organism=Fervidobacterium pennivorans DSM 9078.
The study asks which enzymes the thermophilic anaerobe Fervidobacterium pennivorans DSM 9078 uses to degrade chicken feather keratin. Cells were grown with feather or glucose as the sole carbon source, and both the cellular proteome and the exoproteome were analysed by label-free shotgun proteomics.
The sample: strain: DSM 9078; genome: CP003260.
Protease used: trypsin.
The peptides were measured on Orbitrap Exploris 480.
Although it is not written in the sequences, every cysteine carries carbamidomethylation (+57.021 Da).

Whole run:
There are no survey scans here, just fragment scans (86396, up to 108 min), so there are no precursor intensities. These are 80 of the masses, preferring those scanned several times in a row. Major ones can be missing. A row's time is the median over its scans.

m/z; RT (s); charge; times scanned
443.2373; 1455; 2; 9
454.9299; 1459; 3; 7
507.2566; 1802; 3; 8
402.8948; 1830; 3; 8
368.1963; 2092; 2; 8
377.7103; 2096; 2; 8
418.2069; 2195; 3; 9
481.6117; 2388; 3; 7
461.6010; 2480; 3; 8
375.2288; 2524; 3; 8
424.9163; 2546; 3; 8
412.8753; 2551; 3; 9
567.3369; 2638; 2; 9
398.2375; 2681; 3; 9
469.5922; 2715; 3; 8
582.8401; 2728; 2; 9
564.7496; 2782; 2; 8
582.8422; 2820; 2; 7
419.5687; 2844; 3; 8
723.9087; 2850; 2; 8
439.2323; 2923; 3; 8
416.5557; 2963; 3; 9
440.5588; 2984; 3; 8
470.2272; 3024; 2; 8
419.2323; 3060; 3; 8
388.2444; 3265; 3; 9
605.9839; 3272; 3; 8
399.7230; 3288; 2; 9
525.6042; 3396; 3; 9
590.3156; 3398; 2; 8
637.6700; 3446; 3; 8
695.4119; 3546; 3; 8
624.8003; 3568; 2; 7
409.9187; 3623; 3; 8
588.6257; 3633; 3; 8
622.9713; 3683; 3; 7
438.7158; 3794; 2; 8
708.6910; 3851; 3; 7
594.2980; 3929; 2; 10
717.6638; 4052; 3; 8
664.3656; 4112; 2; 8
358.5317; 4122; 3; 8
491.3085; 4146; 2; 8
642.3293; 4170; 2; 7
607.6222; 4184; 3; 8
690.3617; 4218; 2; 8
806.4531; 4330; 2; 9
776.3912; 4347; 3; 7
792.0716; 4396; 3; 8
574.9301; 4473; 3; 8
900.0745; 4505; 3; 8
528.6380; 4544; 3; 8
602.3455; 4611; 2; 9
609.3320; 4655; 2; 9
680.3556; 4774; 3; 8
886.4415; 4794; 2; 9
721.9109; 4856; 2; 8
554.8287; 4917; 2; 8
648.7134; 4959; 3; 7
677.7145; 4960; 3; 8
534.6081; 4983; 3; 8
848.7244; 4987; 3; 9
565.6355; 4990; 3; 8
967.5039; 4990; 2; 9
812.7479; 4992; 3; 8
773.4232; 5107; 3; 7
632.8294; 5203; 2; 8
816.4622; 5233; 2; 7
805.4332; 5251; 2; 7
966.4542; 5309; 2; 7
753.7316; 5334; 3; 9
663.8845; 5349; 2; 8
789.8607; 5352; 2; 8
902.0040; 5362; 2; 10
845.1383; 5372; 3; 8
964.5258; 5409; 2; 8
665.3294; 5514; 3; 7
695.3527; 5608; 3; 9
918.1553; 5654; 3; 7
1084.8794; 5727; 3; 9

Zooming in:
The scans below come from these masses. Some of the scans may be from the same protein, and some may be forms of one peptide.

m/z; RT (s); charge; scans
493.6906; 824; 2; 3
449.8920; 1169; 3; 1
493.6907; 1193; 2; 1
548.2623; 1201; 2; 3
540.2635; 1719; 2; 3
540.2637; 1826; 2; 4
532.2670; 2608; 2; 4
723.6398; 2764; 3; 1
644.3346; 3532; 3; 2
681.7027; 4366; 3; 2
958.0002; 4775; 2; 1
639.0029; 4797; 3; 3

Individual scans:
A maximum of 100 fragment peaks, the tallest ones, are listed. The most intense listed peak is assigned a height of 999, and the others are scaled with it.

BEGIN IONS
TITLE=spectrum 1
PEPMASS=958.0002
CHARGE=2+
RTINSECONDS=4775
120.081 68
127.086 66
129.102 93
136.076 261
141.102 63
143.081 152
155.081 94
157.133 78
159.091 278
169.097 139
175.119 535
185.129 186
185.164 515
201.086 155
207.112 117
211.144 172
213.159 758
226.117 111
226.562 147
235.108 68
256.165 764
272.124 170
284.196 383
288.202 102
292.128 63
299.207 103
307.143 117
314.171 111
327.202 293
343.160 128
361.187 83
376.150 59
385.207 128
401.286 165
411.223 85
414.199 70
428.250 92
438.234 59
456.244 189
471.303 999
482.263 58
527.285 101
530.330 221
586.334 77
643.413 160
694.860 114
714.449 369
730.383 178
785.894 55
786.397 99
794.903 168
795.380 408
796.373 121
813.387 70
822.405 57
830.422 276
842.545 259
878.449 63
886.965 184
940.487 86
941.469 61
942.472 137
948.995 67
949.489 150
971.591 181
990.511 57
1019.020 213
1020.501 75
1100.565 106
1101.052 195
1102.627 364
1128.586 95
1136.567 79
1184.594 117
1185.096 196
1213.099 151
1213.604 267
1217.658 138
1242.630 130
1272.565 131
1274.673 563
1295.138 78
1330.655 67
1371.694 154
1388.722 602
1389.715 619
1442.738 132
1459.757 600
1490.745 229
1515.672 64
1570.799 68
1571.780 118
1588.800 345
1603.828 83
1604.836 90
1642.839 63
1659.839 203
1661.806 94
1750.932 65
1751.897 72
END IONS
Sequence: AALAEANGDMEKAIEILR
ID confidence: very strong, 99%
Fragment assignments:
y1: 175.119
y2: 288.202
y3: 401.286
y4: 530.330
y5: 643.413
y6: 714.449
y7: 842.545
y8: 971.591
y9: 1102.627
y10: 1217.658
y11: 1274.673
y12: 1388.722
y12++: 694.860
y13: 1459.757
y13++: 730.383
y14: 1588.800
y14++: 794.903
y15: 1659.839
y15++: 830.422
y16++: 886.965
b2: 143.081
b3: 256.165
b4: 327.202
b5: 456.244
b6: 527.285
y12-NH3: 1371.694
y13-NH3: 1442.738
y14-H2O: 1570.799
y14-NH3: 1571.780
y14-H2O++: 785.894
y14-NH3++: 786.397
y16-NH3++: 878.449
b5-H2O: 438.234
a4: 299.207
a5: 428.250
precursor-H2O++: 948.995
precursor-NH3++: 949.489
AL-CO internal: 157.133
AL internal: 185.129
AE internal: 201.086
AEA internal: 272.124
LAE internal: 314.171
ALAE internal: 385.207
y12 M+1: 1389.715

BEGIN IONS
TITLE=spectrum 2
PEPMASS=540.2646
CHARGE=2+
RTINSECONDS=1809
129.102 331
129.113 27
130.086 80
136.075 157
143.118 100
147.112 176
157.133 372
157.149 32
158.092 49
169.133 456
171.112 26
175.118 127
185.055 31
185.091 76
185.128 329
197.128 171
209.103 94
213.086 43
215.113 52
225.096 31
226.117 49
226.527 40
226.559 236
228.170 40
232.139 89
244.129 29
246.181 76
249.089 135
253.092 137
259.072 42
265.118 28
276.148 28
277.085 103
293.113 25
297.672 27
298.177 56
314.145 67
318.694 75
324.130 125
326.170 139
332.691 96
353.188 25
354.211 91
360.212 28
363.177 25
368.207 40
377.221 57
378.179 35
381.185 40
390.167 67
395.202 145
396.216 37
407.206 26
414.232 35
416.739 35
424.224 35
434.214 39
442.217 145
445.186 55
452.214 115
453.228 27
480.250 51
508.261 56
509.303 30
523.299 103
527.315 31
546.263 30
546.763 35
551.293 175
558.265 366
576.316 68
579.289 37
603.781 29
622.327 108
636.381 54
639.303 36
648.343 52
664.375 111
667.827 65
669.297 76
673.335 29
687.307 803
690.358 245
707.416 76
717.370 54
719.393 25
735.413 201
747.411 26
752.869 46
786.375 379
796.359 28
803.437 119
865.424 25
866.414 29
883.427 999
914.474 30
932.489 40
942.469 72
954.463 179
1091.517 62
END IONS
Sequence: M(ox)EINAQMVK
ID confidence: strong, 90%
Fragment assignments:
y1: 147.112
y2: 246.181
y3: 377.221
y5: 576.316
y6: 690.358
y7: 803.437
y8: 932.489
b2: 277.085
b3: 390.167
y1-H2O: 129.102
y1-NH3: 130.086
y2-H2O: 228.170
y6-NH3: 673.335
y8-H2O: 914.474
b2-CH4SO: 213.086
b2-H2O: 259.072
b3-CH4SO: 326.170
a2: 249.089
precursor-CH4SO++: 508.261
Probable second peptide in the scan: LAVKDHAPVEYYGR (3+, m/z 539.95): y1 175.118, b2 185.128, y2 232.139, y3 395.202, b5 527.315, y4 558.265, b6 664.375, y5 687.307, b7 735.413, y6 786.375, y7 883.427, y8 954.463, y9 1091.517

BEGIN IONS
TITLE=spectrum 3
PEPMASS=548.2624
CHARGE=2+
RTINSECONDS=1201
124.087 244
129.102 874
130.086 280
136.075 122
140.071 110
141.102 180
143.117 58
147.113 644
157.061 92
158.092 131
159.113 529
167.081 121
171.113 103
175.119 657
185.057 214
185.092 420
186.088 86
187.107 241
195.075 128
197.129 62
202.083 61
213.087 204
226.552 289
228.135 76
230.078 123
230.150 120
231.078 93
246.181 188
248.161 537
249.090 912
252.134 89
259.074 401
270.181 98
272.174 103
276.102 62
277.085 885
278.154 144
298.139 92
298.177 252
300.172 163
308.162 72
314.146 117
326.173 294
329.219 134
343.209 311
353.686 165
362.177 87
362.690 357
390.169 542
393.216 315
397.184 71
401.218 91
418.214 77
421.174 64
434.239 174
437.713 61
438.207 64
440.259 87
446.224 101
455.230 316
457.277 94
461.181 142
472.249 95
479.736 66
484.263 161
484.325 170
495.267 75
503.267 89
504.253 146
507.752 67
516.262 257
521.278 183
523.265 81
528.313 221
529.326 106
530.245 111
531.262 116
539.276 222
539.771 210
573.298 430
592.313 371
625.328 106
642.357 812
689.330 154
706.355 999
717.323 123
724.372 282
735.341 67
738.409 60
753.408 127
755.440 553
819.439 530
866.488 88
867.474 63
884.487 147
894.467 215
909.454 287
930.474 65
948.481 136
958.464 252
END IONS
Compared with scan 2, this peptide measures about 16.00 Da heavier. The peaks in common include scan 2's b2, b3, y1 and y2. Moved by the same mass: that scan's y3 to 393.216, y5 to 592.313, y6 to 706.355, y7 to 819.439, y8 to 948.481.
Sequence: M(ox)EINAQM(ox)VK
ID confidence: very strong, 99%
Fragment assignments:
y1: 147.113
y2: 246.181
y3: 393.216
y4: 521.278
y5: 592.313
y6: 706.355
y7: 819.439
y8: 948.481
b2: 277.085
b3: 390.169
y1-H2O: 129.102
y1-NH3: 130.086
y3-CH4SO: 329.219
y4-CH4SO: 457.277
y4-H2O: 503.267
y4-NH3: 504.253
y5-CH4SO: 528.313
y6-CH4SO: 642.357
y6-NH3: 689.330
y7-CH4SO: 755.440
y8-CH4SO: 884.487
y8-H2O: 930.474
b2-CH4SO: 213.087
b2-H2O: 259.074
b3-CH4SO: 326.173
a2: 249.090
a3: 362.177
precursor-CH4SO++: 516.262
NAQ internal: 314.146
NAQM(ox) internal: 461.181

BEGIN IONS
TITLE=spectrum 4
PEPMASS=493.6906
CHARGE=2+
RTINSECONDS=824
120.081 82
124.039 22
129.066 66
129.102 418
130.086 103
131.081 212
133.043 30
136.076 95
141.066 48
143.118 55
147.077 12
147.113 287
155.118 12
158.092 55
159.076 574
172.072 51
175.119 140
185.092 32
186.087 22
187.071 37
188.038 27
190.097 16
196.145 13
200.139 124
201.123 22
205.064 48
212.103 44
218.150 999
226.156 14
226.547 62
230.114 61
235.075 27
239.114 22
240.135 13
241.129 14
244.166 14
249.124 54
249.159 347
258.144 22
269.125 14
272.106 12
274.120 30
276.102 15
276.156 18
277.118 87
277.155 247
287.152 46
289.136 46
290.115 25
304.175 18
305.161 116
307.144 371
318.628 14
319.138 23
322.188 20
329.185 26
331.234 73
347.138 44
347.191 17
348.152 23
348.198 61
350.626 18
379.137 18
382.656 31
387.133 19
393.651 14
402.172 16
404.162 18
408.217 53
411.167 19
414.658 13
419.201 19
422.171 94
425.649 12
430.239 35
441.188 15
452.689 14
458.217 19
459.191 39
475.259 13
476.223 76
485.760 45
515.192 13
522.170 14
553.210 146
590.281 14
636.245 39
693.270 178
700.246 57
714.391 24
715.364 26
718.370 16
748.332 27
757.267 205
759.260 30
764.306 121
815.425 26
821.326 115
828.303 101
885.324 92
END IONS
Sequence: TGAGM(ox)MDCK
ID confidence: very strong, 98%
Fragment assignments:
y1: 147.113
y2: 307.144
y3: 422.171
y4: 553.210
y5: 700.246
y5++: 350.626
y6: 757.267
y6++: 379.137
y7: 828.303
y7++: 414.658
y8: 885.324
b2: 159.076
b3: 230.114
y1-H2O: 129.102
y1-NH3: 130.086
y2-NH3: 290.115
y3-H2O: 404.162
y5-CH4SO: 636.245
y5-CH4SO++: 318.628
y6-CH4SO: 693.270
y6-CH4SO++: 347.138
y7-CH4SO: 764.306
y7-CH4SO++: 382.656
y8-CH4SO: 821.326
b2-H2O: 141.066
b3-H2O: 212.103
b4-H2O: 269.125
a2: 131.081
GAG internal: 186.087
AGM(ox) internal: 276.102
C(cam) immonium: 133.043

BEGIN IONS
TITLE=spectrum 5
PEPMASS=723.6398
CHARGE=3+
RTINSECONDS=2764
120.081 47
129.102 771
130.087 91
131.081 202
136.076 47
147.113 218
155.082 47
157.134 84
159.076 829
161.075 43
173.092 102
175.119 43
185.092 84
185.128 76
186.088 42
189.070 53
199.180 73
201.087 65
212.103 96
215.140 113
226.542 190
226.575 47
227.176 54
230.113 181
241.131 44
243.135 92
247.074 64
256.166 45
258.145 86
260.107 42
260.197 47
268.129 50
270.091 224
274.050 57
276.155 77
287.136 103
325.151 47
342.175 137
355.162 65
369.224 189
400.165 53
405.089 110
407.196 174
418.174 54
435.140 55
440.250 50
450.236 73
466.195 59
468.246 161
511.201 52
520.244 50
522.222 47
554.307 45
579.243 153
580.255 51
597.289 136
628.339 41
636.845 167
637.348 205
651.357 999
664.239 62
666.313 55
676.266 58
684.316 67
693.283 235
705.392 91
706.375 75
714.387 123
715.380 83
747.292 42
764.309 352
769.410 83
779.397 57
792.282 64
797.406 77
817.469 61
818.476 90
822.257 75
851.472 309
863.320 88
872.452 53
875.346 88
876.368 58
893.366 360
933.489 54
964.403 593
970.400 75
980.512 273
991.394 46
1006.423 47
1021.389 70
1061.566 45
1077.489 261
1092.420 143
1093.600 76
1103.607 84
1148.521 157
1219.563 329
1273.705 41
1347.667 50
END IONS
Against scan 4, this peptide measures about 1182.53 Da heavier. Recurring here: that scan's b2, b3 and y1. Shifted by that mass, divided by the ion's charge: scan 4's y6++ to 970.400 (y18++ here).
Sequence: TGAGMM(ox)D(-h2o)CKAALAEANGDMEK
ID confidence: strong, 90%
Fragment assignments:
y1: 147.113
y2: 276.155
y3: 407.196
y4: 522.222
y5: 579.243
y6: 693.283
y8: 893.366
y9: 964.403
y10: 1077.489
y11: 1148.521
y12: 1219.563
y13: 1347.667
y16++: 876.368
y18++: 970.400
b2: 159.076
b3: 230.113
b4: 287.136
b5: 418.174
b8: 822.257
b10: 1021.389
b10++: 511.201
b11: 1092.420
y1-H2O: 129.102
y1-NH3: 130.087
y2-H2O: 258.145
y6-NH3: 676.266
y7-NH3: 747.292
y8-H2O: 875.346
b3-H2O: 212.103
b5-H2O: 400.165
a2: 131.081
AL-CO internal: 157.134
GM-CO internal: 161.075
AE-CO internal: 173.092
AL internal: 185.128
AN internal: 186.088
GM internal: 189.070
AE internal: 201.087
DM internal: 247.074
AAL internal: 256.166
AGM internal: 260.107
M(ox)D(-h2o)C internal: 405.089

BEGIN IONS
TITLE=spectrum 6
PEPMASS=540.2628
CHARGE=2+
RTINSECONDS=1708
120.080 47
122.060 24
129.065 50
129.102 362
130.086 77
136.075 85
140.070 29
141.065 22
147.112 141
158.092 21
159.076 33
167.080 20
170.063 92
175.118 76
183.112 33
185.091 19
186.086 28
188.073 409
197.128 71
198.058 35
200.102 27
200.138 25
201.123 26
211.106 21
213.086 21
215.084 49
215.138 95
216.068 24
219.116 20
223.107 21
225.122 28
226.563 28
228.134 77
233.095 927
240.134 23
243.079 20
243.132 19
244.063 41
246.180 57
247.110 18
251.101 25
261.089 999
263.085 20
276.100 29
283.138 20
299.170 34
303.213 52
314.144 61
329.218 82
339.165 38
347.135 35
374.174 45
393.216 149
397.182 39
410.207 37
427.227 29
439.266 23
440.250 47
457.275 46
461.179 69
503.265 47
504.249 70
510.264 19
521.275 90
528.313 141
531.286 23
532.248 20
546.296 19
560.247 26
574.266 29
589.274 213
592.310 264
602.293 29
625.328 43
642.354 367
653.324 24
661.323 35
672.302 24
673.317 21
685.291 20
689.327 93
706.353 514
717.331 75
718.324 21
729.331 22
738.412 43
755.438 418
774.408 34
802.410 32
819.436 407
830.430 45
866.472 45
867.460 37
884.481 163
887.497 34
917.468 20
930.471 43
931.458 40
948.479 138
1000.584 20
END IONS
Compared with scan 3, the neutral mass is about 16.00 Da lighter. Recurring here: that scan's y1, y2, y3, y4, y5, y6, y7 and y8. Shifted by that mass: scan 3's b2 to 261.089, b3 to 374.174.
Sequence: MEINAQM(ox)VK
ID confidence: very strong, 99%
Fragment assignments:
y1: 147.112
y2: 246.180
y3: 393.216
y4: 521.275
y5: 592.310
y6: 706.353
y7: 819.436
y8: 948.479
b2: 261.089
b3: 374.174
y1-H2O: 129.102
y1-NH3: 130.086
y3-CH4SO: 329.218
y4-CH4SO: 457.275
y4-H2O: 503.265
y4-NH3: 504.249
y5-CH4SO: 528.313
y6-CH4SO: 642.354
y6-NH3: 689.327
y7-CH4SO: 755.438
y7-NH3: 802.410
y8-CH4SO: 884.481
y8-H2O: 930.471
y8-NH3: 931.458
b2-H2O: 243.079
a2: 233.095
NA-CO internal: 158.092
NA internal: 186.086
AQ internal: 200.102
IN-CO internal: 200.138
EI-CO internal: 215.138
M(ox)V-CO internal: 219.116
EI-H2O internal: 225.122
IN internal: 228.134
EI internal: 243.132
M(ox)V internal: 247.110
QM(ox) internal: 276.100
INA internal: 299.170
NAQ internal: 314.144
AQM(ox) internal: 347.135
INAQ internal: 427.227
NAQM(ox) internal: 461.179

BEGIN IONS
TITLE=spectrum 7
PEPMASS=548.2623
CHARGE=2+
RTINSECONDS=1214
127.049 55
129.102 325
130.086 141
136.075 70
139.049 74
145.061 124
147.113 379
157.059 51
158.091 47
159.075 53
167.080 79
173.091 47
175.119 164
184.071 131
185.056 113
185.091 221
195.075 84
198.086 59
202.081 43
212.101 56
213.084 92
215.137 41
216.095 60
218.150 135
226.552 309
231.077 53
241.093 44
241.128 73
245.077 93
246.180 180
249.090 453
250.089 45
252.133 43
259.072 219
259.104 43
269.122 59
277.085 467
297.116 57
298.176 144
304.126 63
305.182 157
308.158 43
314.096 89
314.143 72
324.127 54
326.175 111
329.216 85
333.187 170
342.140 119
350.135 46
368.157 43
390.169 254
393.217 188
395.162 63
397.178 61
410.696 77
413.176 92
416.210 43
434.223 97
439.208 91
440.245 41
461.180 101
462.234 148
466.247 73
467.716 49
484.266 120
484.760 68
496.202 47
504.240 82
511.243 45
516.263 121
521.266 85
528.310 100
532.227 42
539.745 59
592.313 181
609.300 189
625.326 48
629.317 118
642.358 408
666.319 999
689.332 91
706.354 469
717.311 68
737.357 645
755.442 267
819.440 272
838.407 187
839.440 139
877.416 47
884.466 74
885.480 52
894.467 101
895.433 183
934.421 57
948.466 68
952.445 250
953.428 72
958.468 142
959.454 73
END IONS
Same precursor as scan 3 and at about the same time. Recurring here: scan 3's b2, b3, y1, y2, y3, y5, y6 and y7.
Sequence: M(ox)EINAQM(ox)VK
ID confidence: very strong, 99%
Fragment assignments:
y1: 147.113
y2: 246.180
y3: 393.217
y5: 592.313
y6: 706.354
y7: 819.440
b2: 277.085
b3: 390.169
y1-H2O: 129.102
y1-NH3: 130.086
y3-CH4SO: 329.216
y5-CH4SO: 528.310
y6-CH4SO: 642.358
y6-NH3: 689.332
y7-CH4SO: 755.442
b2-H2O: 259.072
a2: 249.090
precursor-CH4SO++: 516.263
precursor-NH3++: 539.745
NAQ internal: 314.143
NAQM(ox) internal: 461.180

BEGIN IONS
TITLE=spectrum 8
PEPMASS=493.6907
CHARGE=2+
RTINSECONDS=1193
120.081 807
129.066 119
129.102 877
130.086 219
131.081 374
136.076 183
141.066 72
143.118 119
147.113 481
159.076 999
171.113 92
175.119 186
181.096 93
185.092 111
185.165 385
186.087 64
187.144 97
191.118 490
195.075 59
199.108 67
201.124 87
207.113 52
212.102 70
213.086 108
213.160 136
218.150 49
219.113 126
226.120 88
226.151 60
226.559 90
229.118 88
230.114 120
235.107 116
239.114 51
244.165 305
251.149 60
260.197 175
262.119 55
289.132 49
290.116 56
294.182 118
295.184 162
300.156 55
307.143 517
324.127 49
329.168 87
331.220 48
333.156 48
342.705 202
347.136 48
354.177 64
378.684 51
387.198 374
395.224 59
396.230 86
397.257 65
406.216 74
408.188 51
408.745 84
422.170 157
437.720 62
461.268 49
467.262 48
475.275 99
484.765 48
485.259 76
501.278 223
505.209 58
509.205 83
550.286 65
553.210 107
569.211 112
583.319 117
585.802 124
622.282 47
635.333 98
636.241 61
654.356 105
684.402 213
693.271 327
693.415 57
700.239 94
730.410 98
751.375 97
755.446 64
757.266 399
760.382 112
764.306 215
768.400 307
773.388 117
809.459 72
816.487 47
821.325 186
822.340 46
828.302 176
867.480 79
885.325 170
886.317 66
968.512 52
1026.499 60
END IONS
Same precursor as scan 4, but 6 min later. The peaks in common include that scan's y1, y2, y3, y4, y5, y6, y7 and y8.
Sequence: TGAGM(ox)MDCK
ID confidence: moderate, 70%
Not ruled out: TGAGMM(ox)DCK (very weak, 30%)
Too few site-determining ions to place the modification firmly.
Fragment assignments for the first candidate:
y1: 147.113
y2: 307.143
y3: 422.170
y4: 553.210
y5: 700.239
y6: 757.266
y7: 828.302
y8: 885.325
b2: 159.076
b3: 230.114
y1-H2O: 129.102
y1-NH3: 130.086
y2-H2O: 289.132
y2-NH3: 290.116
y6-CH4SO: 693.271
y7-CH4SO: 764.306
y8-CH4SO: 821.325
b2-H2O: 141.066
b3-H2O: 212.102
a2: 131.081
GAG internal: 186.087
Probable second peptide in the scan: AFNAGEHIK (2+, m/z 493.76): b2 219.113, y2 260.197, b3 333.156, y3 397.257, y5 583.319, y6 654.356, y7 768.400

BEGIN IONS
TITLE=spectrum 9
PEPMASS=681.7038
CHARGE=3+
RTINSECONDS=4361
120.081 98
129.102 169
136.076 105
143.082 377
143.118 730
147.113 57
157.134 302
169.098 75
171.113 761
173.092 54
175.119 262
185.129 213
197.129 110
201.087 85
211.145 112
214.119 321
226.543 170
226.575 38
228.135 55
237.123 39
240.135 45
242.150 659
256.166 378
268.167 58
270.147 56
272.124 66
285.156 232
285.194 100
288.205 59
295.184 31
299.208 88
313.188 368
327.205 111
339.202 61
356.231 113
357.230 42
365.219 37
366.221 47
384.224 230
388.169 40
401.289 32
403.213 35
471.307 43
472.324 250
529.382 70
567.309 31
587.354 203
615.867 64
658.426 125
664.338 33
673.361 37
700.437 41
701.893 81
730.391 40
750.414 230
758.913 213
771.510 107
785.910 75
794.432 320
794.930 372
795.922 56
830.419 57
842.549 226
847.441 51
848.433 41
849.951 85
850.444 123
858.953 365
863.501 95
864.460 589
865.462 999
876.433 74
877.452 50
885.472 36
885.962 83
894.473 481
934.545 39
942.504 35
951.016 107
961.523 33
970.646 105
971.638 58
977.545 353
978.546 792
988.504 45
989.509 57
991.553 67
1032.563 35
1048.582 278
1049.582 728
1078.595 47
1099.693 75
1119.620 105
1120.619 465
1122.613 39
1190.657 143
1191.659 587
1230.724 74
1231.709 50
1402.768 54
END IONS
Compared with scan 1, this peptide measures about 128.10 Da heavier. The peaks in common include that scan's b2, b3 and b4. Moved by the same mass: that scan's y3 to 529.382 (y4 here), y4 to 658.426 (y5 here), y5 to 771.510 (y6 here), y6 to 842.549 (y7 here), y7 to 970.646 (y8 here).
Sequence: AALAEANGDMEKAIEILRK
ID confidence: very strong, 99%
Fragment assignments:
y1: 147.113
y4: 529.382
y5: 658.426
y6: 771.510
y7: 842.549
y8: 970.646
y9: 1099.693
y10: 1230.724
y10++: 615.867
y12: 1402.768
y12++: 701.893
y13++: 758.913
y14++: 794.432
y15++: 858.953
y16++: 894.473
y17++: 951.016
b2: 143.082
b3: 256.166
b4: 327.205
y1-H2O: 129.102
y15-H2O++: 849.951
y15-NH3++: 850.444
y16-H2O++: 885.472
y16-NH3++: 885.962
y17-NH3++: 942.504
a4: 299.208
AEA internal: 272.124
y14++ M+1: 794.930
Probable second peptide in the scan: AVAAAINYDALIR (2+, m/z 680.88): b2 171.113, y1 175.119, b3 242.150, y2 288.205, b4 313.188, b5 384.224, y3 401.289, y4 472.324, y5 587.354, y6 750.414, y7 864.460, y8 977.545, y9 1048.582, y10 1119.620, y11 1190.657

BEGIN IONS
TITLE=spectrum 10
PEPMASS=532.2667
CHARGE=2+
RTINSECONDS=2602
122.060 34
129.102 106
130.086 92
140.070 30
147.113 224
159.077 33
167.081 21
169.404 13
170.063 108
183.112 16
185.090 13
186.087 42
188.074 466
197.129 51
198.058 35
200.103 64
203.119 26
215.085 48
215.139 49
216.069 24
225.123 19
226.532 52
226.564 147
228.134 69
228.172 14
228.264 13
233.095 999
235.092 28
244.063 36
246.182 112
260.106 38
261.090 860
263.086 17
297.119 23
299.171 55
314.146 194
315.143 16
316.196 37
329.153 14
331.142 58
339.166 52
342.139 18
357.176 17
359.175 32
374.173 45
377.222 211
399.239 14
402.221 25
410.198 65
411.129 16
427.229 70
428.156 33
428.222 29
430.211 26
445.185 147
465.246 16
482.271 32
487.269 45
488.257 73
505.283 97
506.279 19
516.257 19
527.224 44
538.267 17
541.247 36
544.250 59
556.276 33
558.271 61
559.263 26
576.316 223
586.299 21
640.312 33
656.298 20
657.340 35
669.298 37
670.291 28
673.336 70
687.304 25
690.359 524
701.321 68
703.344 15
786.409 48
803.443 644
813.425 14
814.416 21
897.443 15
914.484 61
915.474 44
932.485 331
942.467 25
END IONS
Compared with scan 6, the neutral mass is about 15.99 Da lighter. Recurring here: scan 6's b2, b3, y1 and y2. Shifted by that mass: scan 6's y3 to 377.222, y4 to 505.283, y5 to 576.316, y6 to 690.359, y7 to 803.443.
Sequence: MEINAQMVK
ID confidence: very strong, 99%
Fragment assignments:
y1: 147.113
y2: 246.182
y3: 377.222
y4: 505.283
y5: 576.316
y6: 690.359
y7: 803.443
y7++: 402.221
y8: 932.485
b2: 261.090
b3: 374.173
y1-H2O: 129.102
y1-NH3: 130.086
y2-H2O: 228.172
y4-H2O: 487.269
y4-NH3: 488.257
y6-NH3: 673.336
y7-NH3: 786.409
y8-H2O: 914.484
b5-H2O: 541.247
b6-H2O: 669.298
b6-NH3: 670.291
a2: 233.095
NA internal: 186.087
AQ internal: 200.103
IN internal: 228.134
QM internal: 260.106
INA internal: 299.171
NAQ internal: 314.146
AQM internal: 331.142
EIN-H2O internal: 339.166
EIN internal: 357.176
QMV internal: 359.175
INAQ internal: 427.229
AQMV internal: 430.211
NAQM internal: 445.185

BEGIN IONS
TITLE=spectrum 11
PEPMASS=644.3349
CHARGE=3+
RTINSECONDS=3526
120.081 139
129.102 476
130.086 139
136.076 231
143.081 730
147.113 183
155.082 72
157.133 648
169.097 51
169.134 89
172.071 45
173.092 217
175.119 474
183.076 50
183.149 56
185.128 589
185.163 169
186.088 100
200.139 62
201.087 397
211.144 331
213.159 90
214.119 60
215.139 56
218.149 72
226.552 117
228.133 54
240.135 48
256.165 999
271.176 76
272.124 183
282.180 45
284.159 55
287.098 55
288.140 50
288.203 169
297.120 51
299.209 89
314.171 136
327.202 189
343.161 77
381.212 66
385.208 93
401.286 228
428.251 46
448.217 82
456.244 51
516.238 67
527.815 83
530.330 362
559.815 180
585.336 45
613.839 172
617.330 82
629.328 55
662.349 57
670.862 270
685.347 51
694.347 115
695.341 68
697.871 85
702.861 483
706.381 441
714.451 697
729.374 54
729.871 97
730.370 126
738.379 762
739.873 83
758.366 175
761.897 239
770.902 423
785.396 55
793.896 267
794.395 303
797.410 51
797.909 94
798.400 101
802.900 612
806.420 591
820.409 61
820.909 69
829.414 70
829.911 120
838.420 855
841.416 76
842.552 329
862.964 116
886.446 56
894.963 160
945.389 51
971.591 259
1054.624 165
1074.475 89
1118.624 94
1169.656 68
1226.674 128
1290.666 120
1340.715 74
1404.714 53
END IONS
Against scan 1, this peptide measures about 16.00 Da heavier. The peaks in common include that scan's b5, y1, y2, y3, y4, y6, y7 and y8. Shifted by that mass, divided by the ion's charge: scan 1's y9 to 1118.624, y11 to 1290.666, y12 to 1404.714, y12++ to 702.861, y13++ to 738.379.
Sequence: AALAEANGDM(ox)EKAIEILR
ID confidence: very strong, 99%
Fragment assignments:
y1: 175.119
y2: 288.203
y3: 401.286
y4: 530.330
y6: 714.451
y7: 842.552
y8: 971.591
y9: 1118.624
y9++: 559.815
y10++: 617.330
y11: 1290.666
y12: 1404.714
y12++: 702.861
y13++: 738.379
y14++: 802.900
y15++: 838.420
y16++: 894.963
b2: 143.081
b3: 256.165
b4: 327.202
b5: 456.244
y2-NH3: 271.176
y9-CH4SO: 1054.624
y9-CH4SO++: 527.815
y10-CH4SO: 1169.656
y11-CH4SO: 1226.674
y12-CH4SO: 1340.715
y12-CH4SO++: 670.862
y12-NH3++: 694.347
y13-CH4SO++: 706.381
y13-H2O++: 729.374
y13-NH3++: 729.871
y14-CH4SO++: 770.902
y14-H2O++: 793.896
y14-NH3++: 794.395
y15-CH4SO++: 806.420
y15-H2O++: 829.414
y15-NH3++: 829.911
y16-CH4SO++: 862.964
y16-NH3++: 886.446
a4: 299.209
a5: 428.251
AL-CO internal: 157.133
NG internal: 172.071
AE-CO internal: 173.092
AE-H2O internal: 183.076
AL internal: 185.128
AN internal: 186.088
KA internal: 200.139
AE internal: 201.087
AEA internal: 272.124
NGD internal: 287.098
LAE internal: 314.171
ALAE internal: 385.208
y13-NH3++ M+1: 730.370

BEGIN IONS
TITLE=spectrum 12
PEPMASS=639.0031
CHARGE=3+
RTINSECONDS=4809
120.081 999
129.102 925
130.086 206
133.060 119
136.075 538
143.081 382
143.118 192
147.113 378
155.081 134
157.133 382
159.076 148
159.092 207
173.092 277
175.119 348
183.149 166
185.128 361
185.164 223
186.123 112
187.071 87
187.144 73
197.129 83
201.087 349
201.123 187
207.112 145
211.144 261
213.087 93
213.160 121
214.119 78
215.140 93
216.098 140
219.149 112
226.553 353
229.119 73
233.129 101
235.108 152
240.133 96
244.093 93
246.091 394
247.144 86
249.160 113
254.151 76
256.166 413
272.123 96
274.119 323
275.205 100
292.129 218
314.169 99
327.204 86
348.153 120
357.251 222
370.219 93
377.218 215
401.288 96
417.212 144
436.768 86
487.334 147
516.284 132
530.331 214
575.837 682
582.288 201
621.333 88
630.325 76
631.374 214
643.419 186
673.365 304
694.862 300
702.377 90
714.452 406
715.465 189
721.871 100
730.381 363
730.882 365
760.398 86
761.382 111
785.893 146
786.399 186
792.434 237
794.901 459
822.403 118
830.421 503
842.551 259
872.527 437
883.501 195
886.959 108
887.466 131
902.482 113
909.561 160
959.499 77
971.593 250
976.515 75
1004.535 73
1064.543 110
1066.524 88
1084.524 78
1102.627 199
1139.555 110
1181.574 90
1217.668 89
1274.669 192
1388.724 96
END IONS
The same neutral mass as scan 1, in a different charge state. The peaks in common include scan 1's y10, y11, y12, y12++, y13++, y14++, y15++ and y16++.
Sequence: AALAEANGDMEKAIEILR
ID confidence: very strong, 99%
Fragment assignments:
y1: 175.119
y3: 401.288
y4: 530.331
y5: 643.419
y6: 714.452
y7: 842.551
y8: 971.593
y9: 1102.627
y10: 1217.668
y11: 1274.669
y12: 1388.724
y12++: 694.862
y13++: 730.381
y14++: 794.901
y15++: 830.421
y16++: 886.959
b2: 143.081
b3: 256.166
b4: 327.204
y13-NH3++: 721.871
y14-H2O++: 785.893
y14-NH3++: 786.399
AEA internal: 272.123
LAE internal: 314.169
y13++ M+1: 730.882
y16++ M+1: 887.466

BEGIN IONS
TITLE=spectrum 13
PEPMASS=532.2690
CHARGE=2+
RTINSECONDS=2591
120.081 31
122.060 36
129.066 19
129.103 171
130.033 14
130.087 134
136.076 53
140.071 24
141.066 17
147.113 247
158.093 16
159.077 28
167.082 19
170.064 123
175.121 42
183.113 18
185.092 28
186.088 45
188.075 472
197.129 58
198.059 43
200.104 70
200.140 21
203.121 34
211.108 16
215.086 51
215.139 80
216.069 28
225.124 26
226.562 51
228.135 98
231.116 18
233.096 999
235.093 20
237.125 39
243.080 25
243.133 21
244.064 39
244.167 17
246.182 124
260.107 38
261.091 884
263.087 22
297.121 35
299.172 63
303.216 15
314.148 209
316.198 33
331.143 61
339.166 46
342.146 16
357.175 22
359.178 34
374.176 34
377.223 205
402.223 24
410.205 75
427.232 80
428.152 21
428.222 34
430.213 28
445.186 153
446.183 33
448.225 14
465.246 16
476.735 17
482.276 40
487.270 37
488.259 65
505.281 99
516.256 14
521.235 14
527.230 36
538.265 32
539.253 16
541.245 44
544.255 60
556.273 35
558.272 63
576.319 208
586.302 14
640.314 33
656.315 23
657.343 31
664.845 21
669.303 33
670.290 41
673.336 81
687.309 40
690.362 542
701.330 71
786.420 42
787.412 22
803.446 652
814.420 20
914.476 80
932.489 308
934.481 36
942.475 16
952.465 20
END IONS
Same precursor as scan 10 and at about the same time. Shared peaks include that scan's y2, y3, y4, y5, y6, y7, y7++ and y8.
Sequence: MEINAQMVK
ID confidence: very strong, 99%
Fragment assignments:
y1: 147.113
y2: 246.182
y3: 377.223
y4: 505.281
y5: 576.319
y6: 690.362
y7: 803.446
y7++: 402.223
y8: 932.489
b2: 261.091
b3: 374.176
b6: 687.309
y1-H2O: 129.103
y1-NH3: 130.087
y4-H2O: 487.270
y4-NH3: 488.259
y6-NH3: 673.336
y7-NH3: 786.420
y8-H2O: 914.476
b2-H2O: 243.080
b5-H2O: 541.245
b6-H2O: 669.303
b6-NH3: 670.290
a2: 233.096
NA-CO internal: 158.093
NA internal: 186.088
AQ internal: 200.104
IN-CO internal: 200.140
MV-CO internal: 203.121
EI-CO internal: 215.139
EI-H2O internal: 225.124
IN internal: 228.135
MV internal: 231.116
EI internal: 243.133
QM internal: 260.107
INA internal: 299.172
NAQ internal: 314.148
AQM internal: 331.143
EIN-H2O internal: 339.166
EIN internal: 357.175
QMV internal: 359.178
INAQ internal: 427.232
AQMV internal: 430.213
NAQM internal: 445.186

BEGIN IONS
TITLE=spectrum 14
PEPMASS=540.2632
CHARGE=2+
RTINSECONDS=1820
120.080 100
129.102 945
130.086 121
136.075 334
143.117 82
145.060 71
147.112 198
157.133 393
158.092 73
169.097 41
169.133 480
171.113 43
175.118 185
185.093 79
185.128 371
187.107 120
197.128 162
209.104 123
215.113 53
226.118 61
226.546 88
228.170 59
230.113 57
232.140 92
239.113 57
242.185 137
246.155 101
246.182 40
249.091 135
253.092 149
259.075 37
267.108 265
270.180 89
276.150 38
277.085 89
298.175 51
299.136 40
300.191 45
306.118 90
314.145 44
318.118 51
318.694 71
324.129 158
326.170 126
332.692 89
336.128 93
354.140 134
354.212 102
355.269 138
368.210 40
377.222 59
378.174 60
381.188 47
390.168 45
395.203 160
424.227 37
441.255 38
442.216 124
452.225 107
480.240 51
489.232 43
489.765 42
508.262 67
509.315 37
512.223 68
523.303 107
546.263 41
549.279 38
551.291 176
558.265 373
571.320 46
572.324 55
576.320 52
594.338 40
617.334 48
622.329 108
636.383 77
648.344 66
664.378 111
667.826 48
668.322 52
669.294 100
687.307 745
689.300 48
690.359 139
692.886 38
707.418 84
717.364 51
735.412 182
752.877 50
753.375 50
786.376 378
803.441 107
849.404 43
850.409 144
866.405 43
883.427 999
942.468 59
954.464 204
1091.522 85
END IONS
Same precursor as scan 2 and at about the same time. Shared peaks include scan 2's b2, b3, y1, y2, y3, y5, y6 and y7.
Sequence: M(ox)EINAQMVK
ID confidence: strong, 90%
Fragment assignments:
y1: 147.112
y2: 246.182
y3: 377.222
y5: 576.320
y6: 690.359
y7: 803.441
b2: 277.085
b3: 390.168
y1-H2O: 129.102
y1-NH3: 130.086
y2-H2O: 228.170
b2-H2O: 259.075
b3-CH4SO: 326.170
a2: 249.091
precursor-CH4SO++: 508.262
Probable second peptide in the scan: LAVKDHAPVEYYGR (3+, m/z 539.95): y1 175.118, b2 185.128, y2 232.140, y3 395.203, y4 558.265, b6 664.378, y5 687.307, b7 735.412, y6 786.376, y7 883.427, y8 954.464, y9 1091.522

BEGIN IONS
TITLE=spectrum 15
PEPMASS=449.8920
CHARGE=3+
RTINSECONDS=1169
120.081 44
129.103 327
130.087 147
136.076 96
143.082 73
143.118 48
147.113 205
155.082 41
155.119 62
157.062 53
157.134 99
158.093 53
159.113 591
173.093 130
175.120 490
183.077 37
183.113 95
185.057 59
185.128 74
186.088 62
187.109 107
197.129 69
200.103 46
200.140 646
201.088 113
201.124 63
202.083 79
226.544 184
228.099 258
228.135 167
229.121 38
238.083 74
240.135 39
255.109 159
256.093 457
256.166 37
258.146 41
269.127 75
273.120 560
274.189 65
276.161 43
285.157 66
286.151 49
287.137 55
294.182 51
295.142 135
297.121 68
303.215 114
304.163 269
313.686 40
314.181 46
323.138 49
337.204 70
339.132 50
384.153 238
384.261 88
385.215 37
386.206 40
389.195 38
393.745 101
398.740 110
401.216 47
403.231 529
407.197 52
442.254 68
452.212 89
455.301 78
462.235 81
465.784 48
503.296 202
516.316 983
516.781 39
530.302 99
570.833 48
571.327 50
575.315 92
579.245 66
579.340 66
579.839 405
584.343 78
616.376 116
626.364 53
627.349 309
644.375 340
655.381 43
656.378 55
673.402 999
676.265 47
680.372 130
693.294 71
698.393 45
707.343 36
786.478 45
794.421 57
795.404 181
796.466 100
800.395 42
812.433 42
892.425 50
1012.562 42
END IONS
Against scan 5, this peptide measures about 821.24 Da lighter. Shared peaks include scan 5's y1, y2, y3, y5 and y6. Shifted by that mass: that scan's b10 to 200.140 (b2 here).
Sequence: KAALAEANGDMEK
ID confidence: strong, 90%
Fragment assignments:
y1: 147.113
y2: 276.161
y3: 407.197
y5: 579.245
y6: 693.294
b2: 200.140
b4: 384.261
b5: 455.301
b6: 584.343
b7: 655.381
b8++: 385.215
y1-H2O: 129.103
y1-NH3: 130.087
y2-H2O: 258.146
y6-NH3: 676.265
b2-NH3: 183.113
b10-H2O++: 462.235

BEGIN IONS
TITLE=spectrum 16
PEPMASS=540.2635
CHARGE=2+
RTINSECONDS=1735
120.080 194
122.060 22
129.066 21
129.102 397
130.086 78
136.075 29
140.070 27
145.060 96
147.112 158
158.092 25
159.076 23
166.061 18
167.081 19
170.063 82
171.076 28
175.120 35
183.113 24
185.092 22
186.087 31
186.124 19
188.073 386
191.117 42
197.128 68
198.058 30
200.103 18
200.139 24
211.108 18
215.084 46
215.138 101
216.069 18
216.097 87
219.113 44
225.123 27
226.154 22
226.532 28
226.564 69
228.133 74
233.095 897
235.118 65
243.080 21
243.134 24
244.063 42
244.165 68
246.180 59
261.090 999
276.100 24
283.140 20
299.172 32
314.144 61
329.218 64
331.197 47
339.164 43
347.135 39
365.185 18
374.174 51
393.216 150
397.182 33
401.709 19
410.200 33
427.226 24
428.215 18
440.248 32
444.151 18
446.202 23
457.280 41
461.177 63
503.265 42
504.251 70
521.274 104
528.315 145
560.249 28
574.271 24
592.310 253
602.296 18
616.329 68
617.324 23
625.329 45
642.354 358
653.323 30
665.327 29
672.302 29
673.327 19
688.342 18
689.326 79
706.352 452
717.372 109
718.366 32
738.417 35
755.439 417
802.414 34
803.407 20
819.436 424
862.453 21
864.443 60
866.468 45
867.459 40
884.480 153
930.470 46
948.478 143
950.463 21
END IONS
The same precursor as scan 6 and at about the same time. Shared peaks include that scan's y1, y2, y3, y4, y5, y6, y7 and y8.
Sequence: MEINAQM(ox)VK
ID confidence: very strong, 99%
Fragment assignments:
y1: 147.112
y2: 246.180
y3: 393.216
y4: 521.274
y5: 592.310
y6: 706.352
y7: 819.436
y8: 948.478
b2: 261.090
b3: 374.174
y1-H2O: 129.102
y1-NH3: 130.086
y3-CH4SO: 329.218
y4-H2O: 503.265
y4-NH3: 504.251
y5-CH4SO: 528.315
y6-CH4SO: 642.354
y6-NH3: 689.326
y7-CH4SO: 755.439
y7-NH3: 802.414
y7-NH3++: 401.709
y8-CH4SO: 884.480
y8-H2O: 930.470
b2-H2O: 243.080
a2: 233.095
NA-CO internal: 158.092
NA internal: 186.087
AQ internal: 200.103
IN-CO internal: 200.139
EI-CO internal: 215.138
EI-H2O internal: 225.123
IN internal: 228.133
EI internal: 243.134
QM(ox) internal: 276.100
INA internal: 299.172
NAQ internal: 314.144
AQM(ox) internal: 347.135
INAQ internal: 427.226
EINA internal: 428.215
AQM(ox)V internal: 446.202
NAQM(ox) internal: 461.177

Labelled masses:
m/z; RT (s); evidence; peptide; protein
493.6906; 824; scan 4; TGAGM(ox)MDCK; tsf
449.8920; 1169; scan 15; KAALAEANGDMEK; tsf
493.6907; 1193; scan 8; TGAGM(ox)MDCK (site uncertain); tsf
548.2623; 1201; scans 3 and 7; M(ox)EINAQM(ox)VK; tsf
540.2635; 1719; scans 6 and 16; MEINAQM(ox)VK; tsf
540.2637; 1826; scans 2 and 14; M(ox)EINAQMVK; tsf
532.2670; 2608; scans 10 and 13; MEINAQMVK; tsf
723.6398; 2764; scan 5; TGAGMM(ox)D(-h2o)CKAALAEANGDMEK; tsf
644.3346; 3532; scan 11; AALAEANGDM(ox)EKAIEILR; tsf
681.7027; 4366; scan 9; AALAEANGDMEKAIEILRK; tsf
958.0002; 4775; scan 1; AALAEANGDMEKAIEILR; tsf
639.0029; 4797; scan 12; AALAEANGDMEKAIEILR; tsf

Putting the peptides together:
- Scans 1, 2, 3, 4, 5, 6, 7, 8, 9, 10, 11, 12, 13, 14, 15 and 16: 6 peptides of Elongation factor Ts (tsf, H9UB54). These scans cover residues 1-9 and 15-42 of its 197 residues.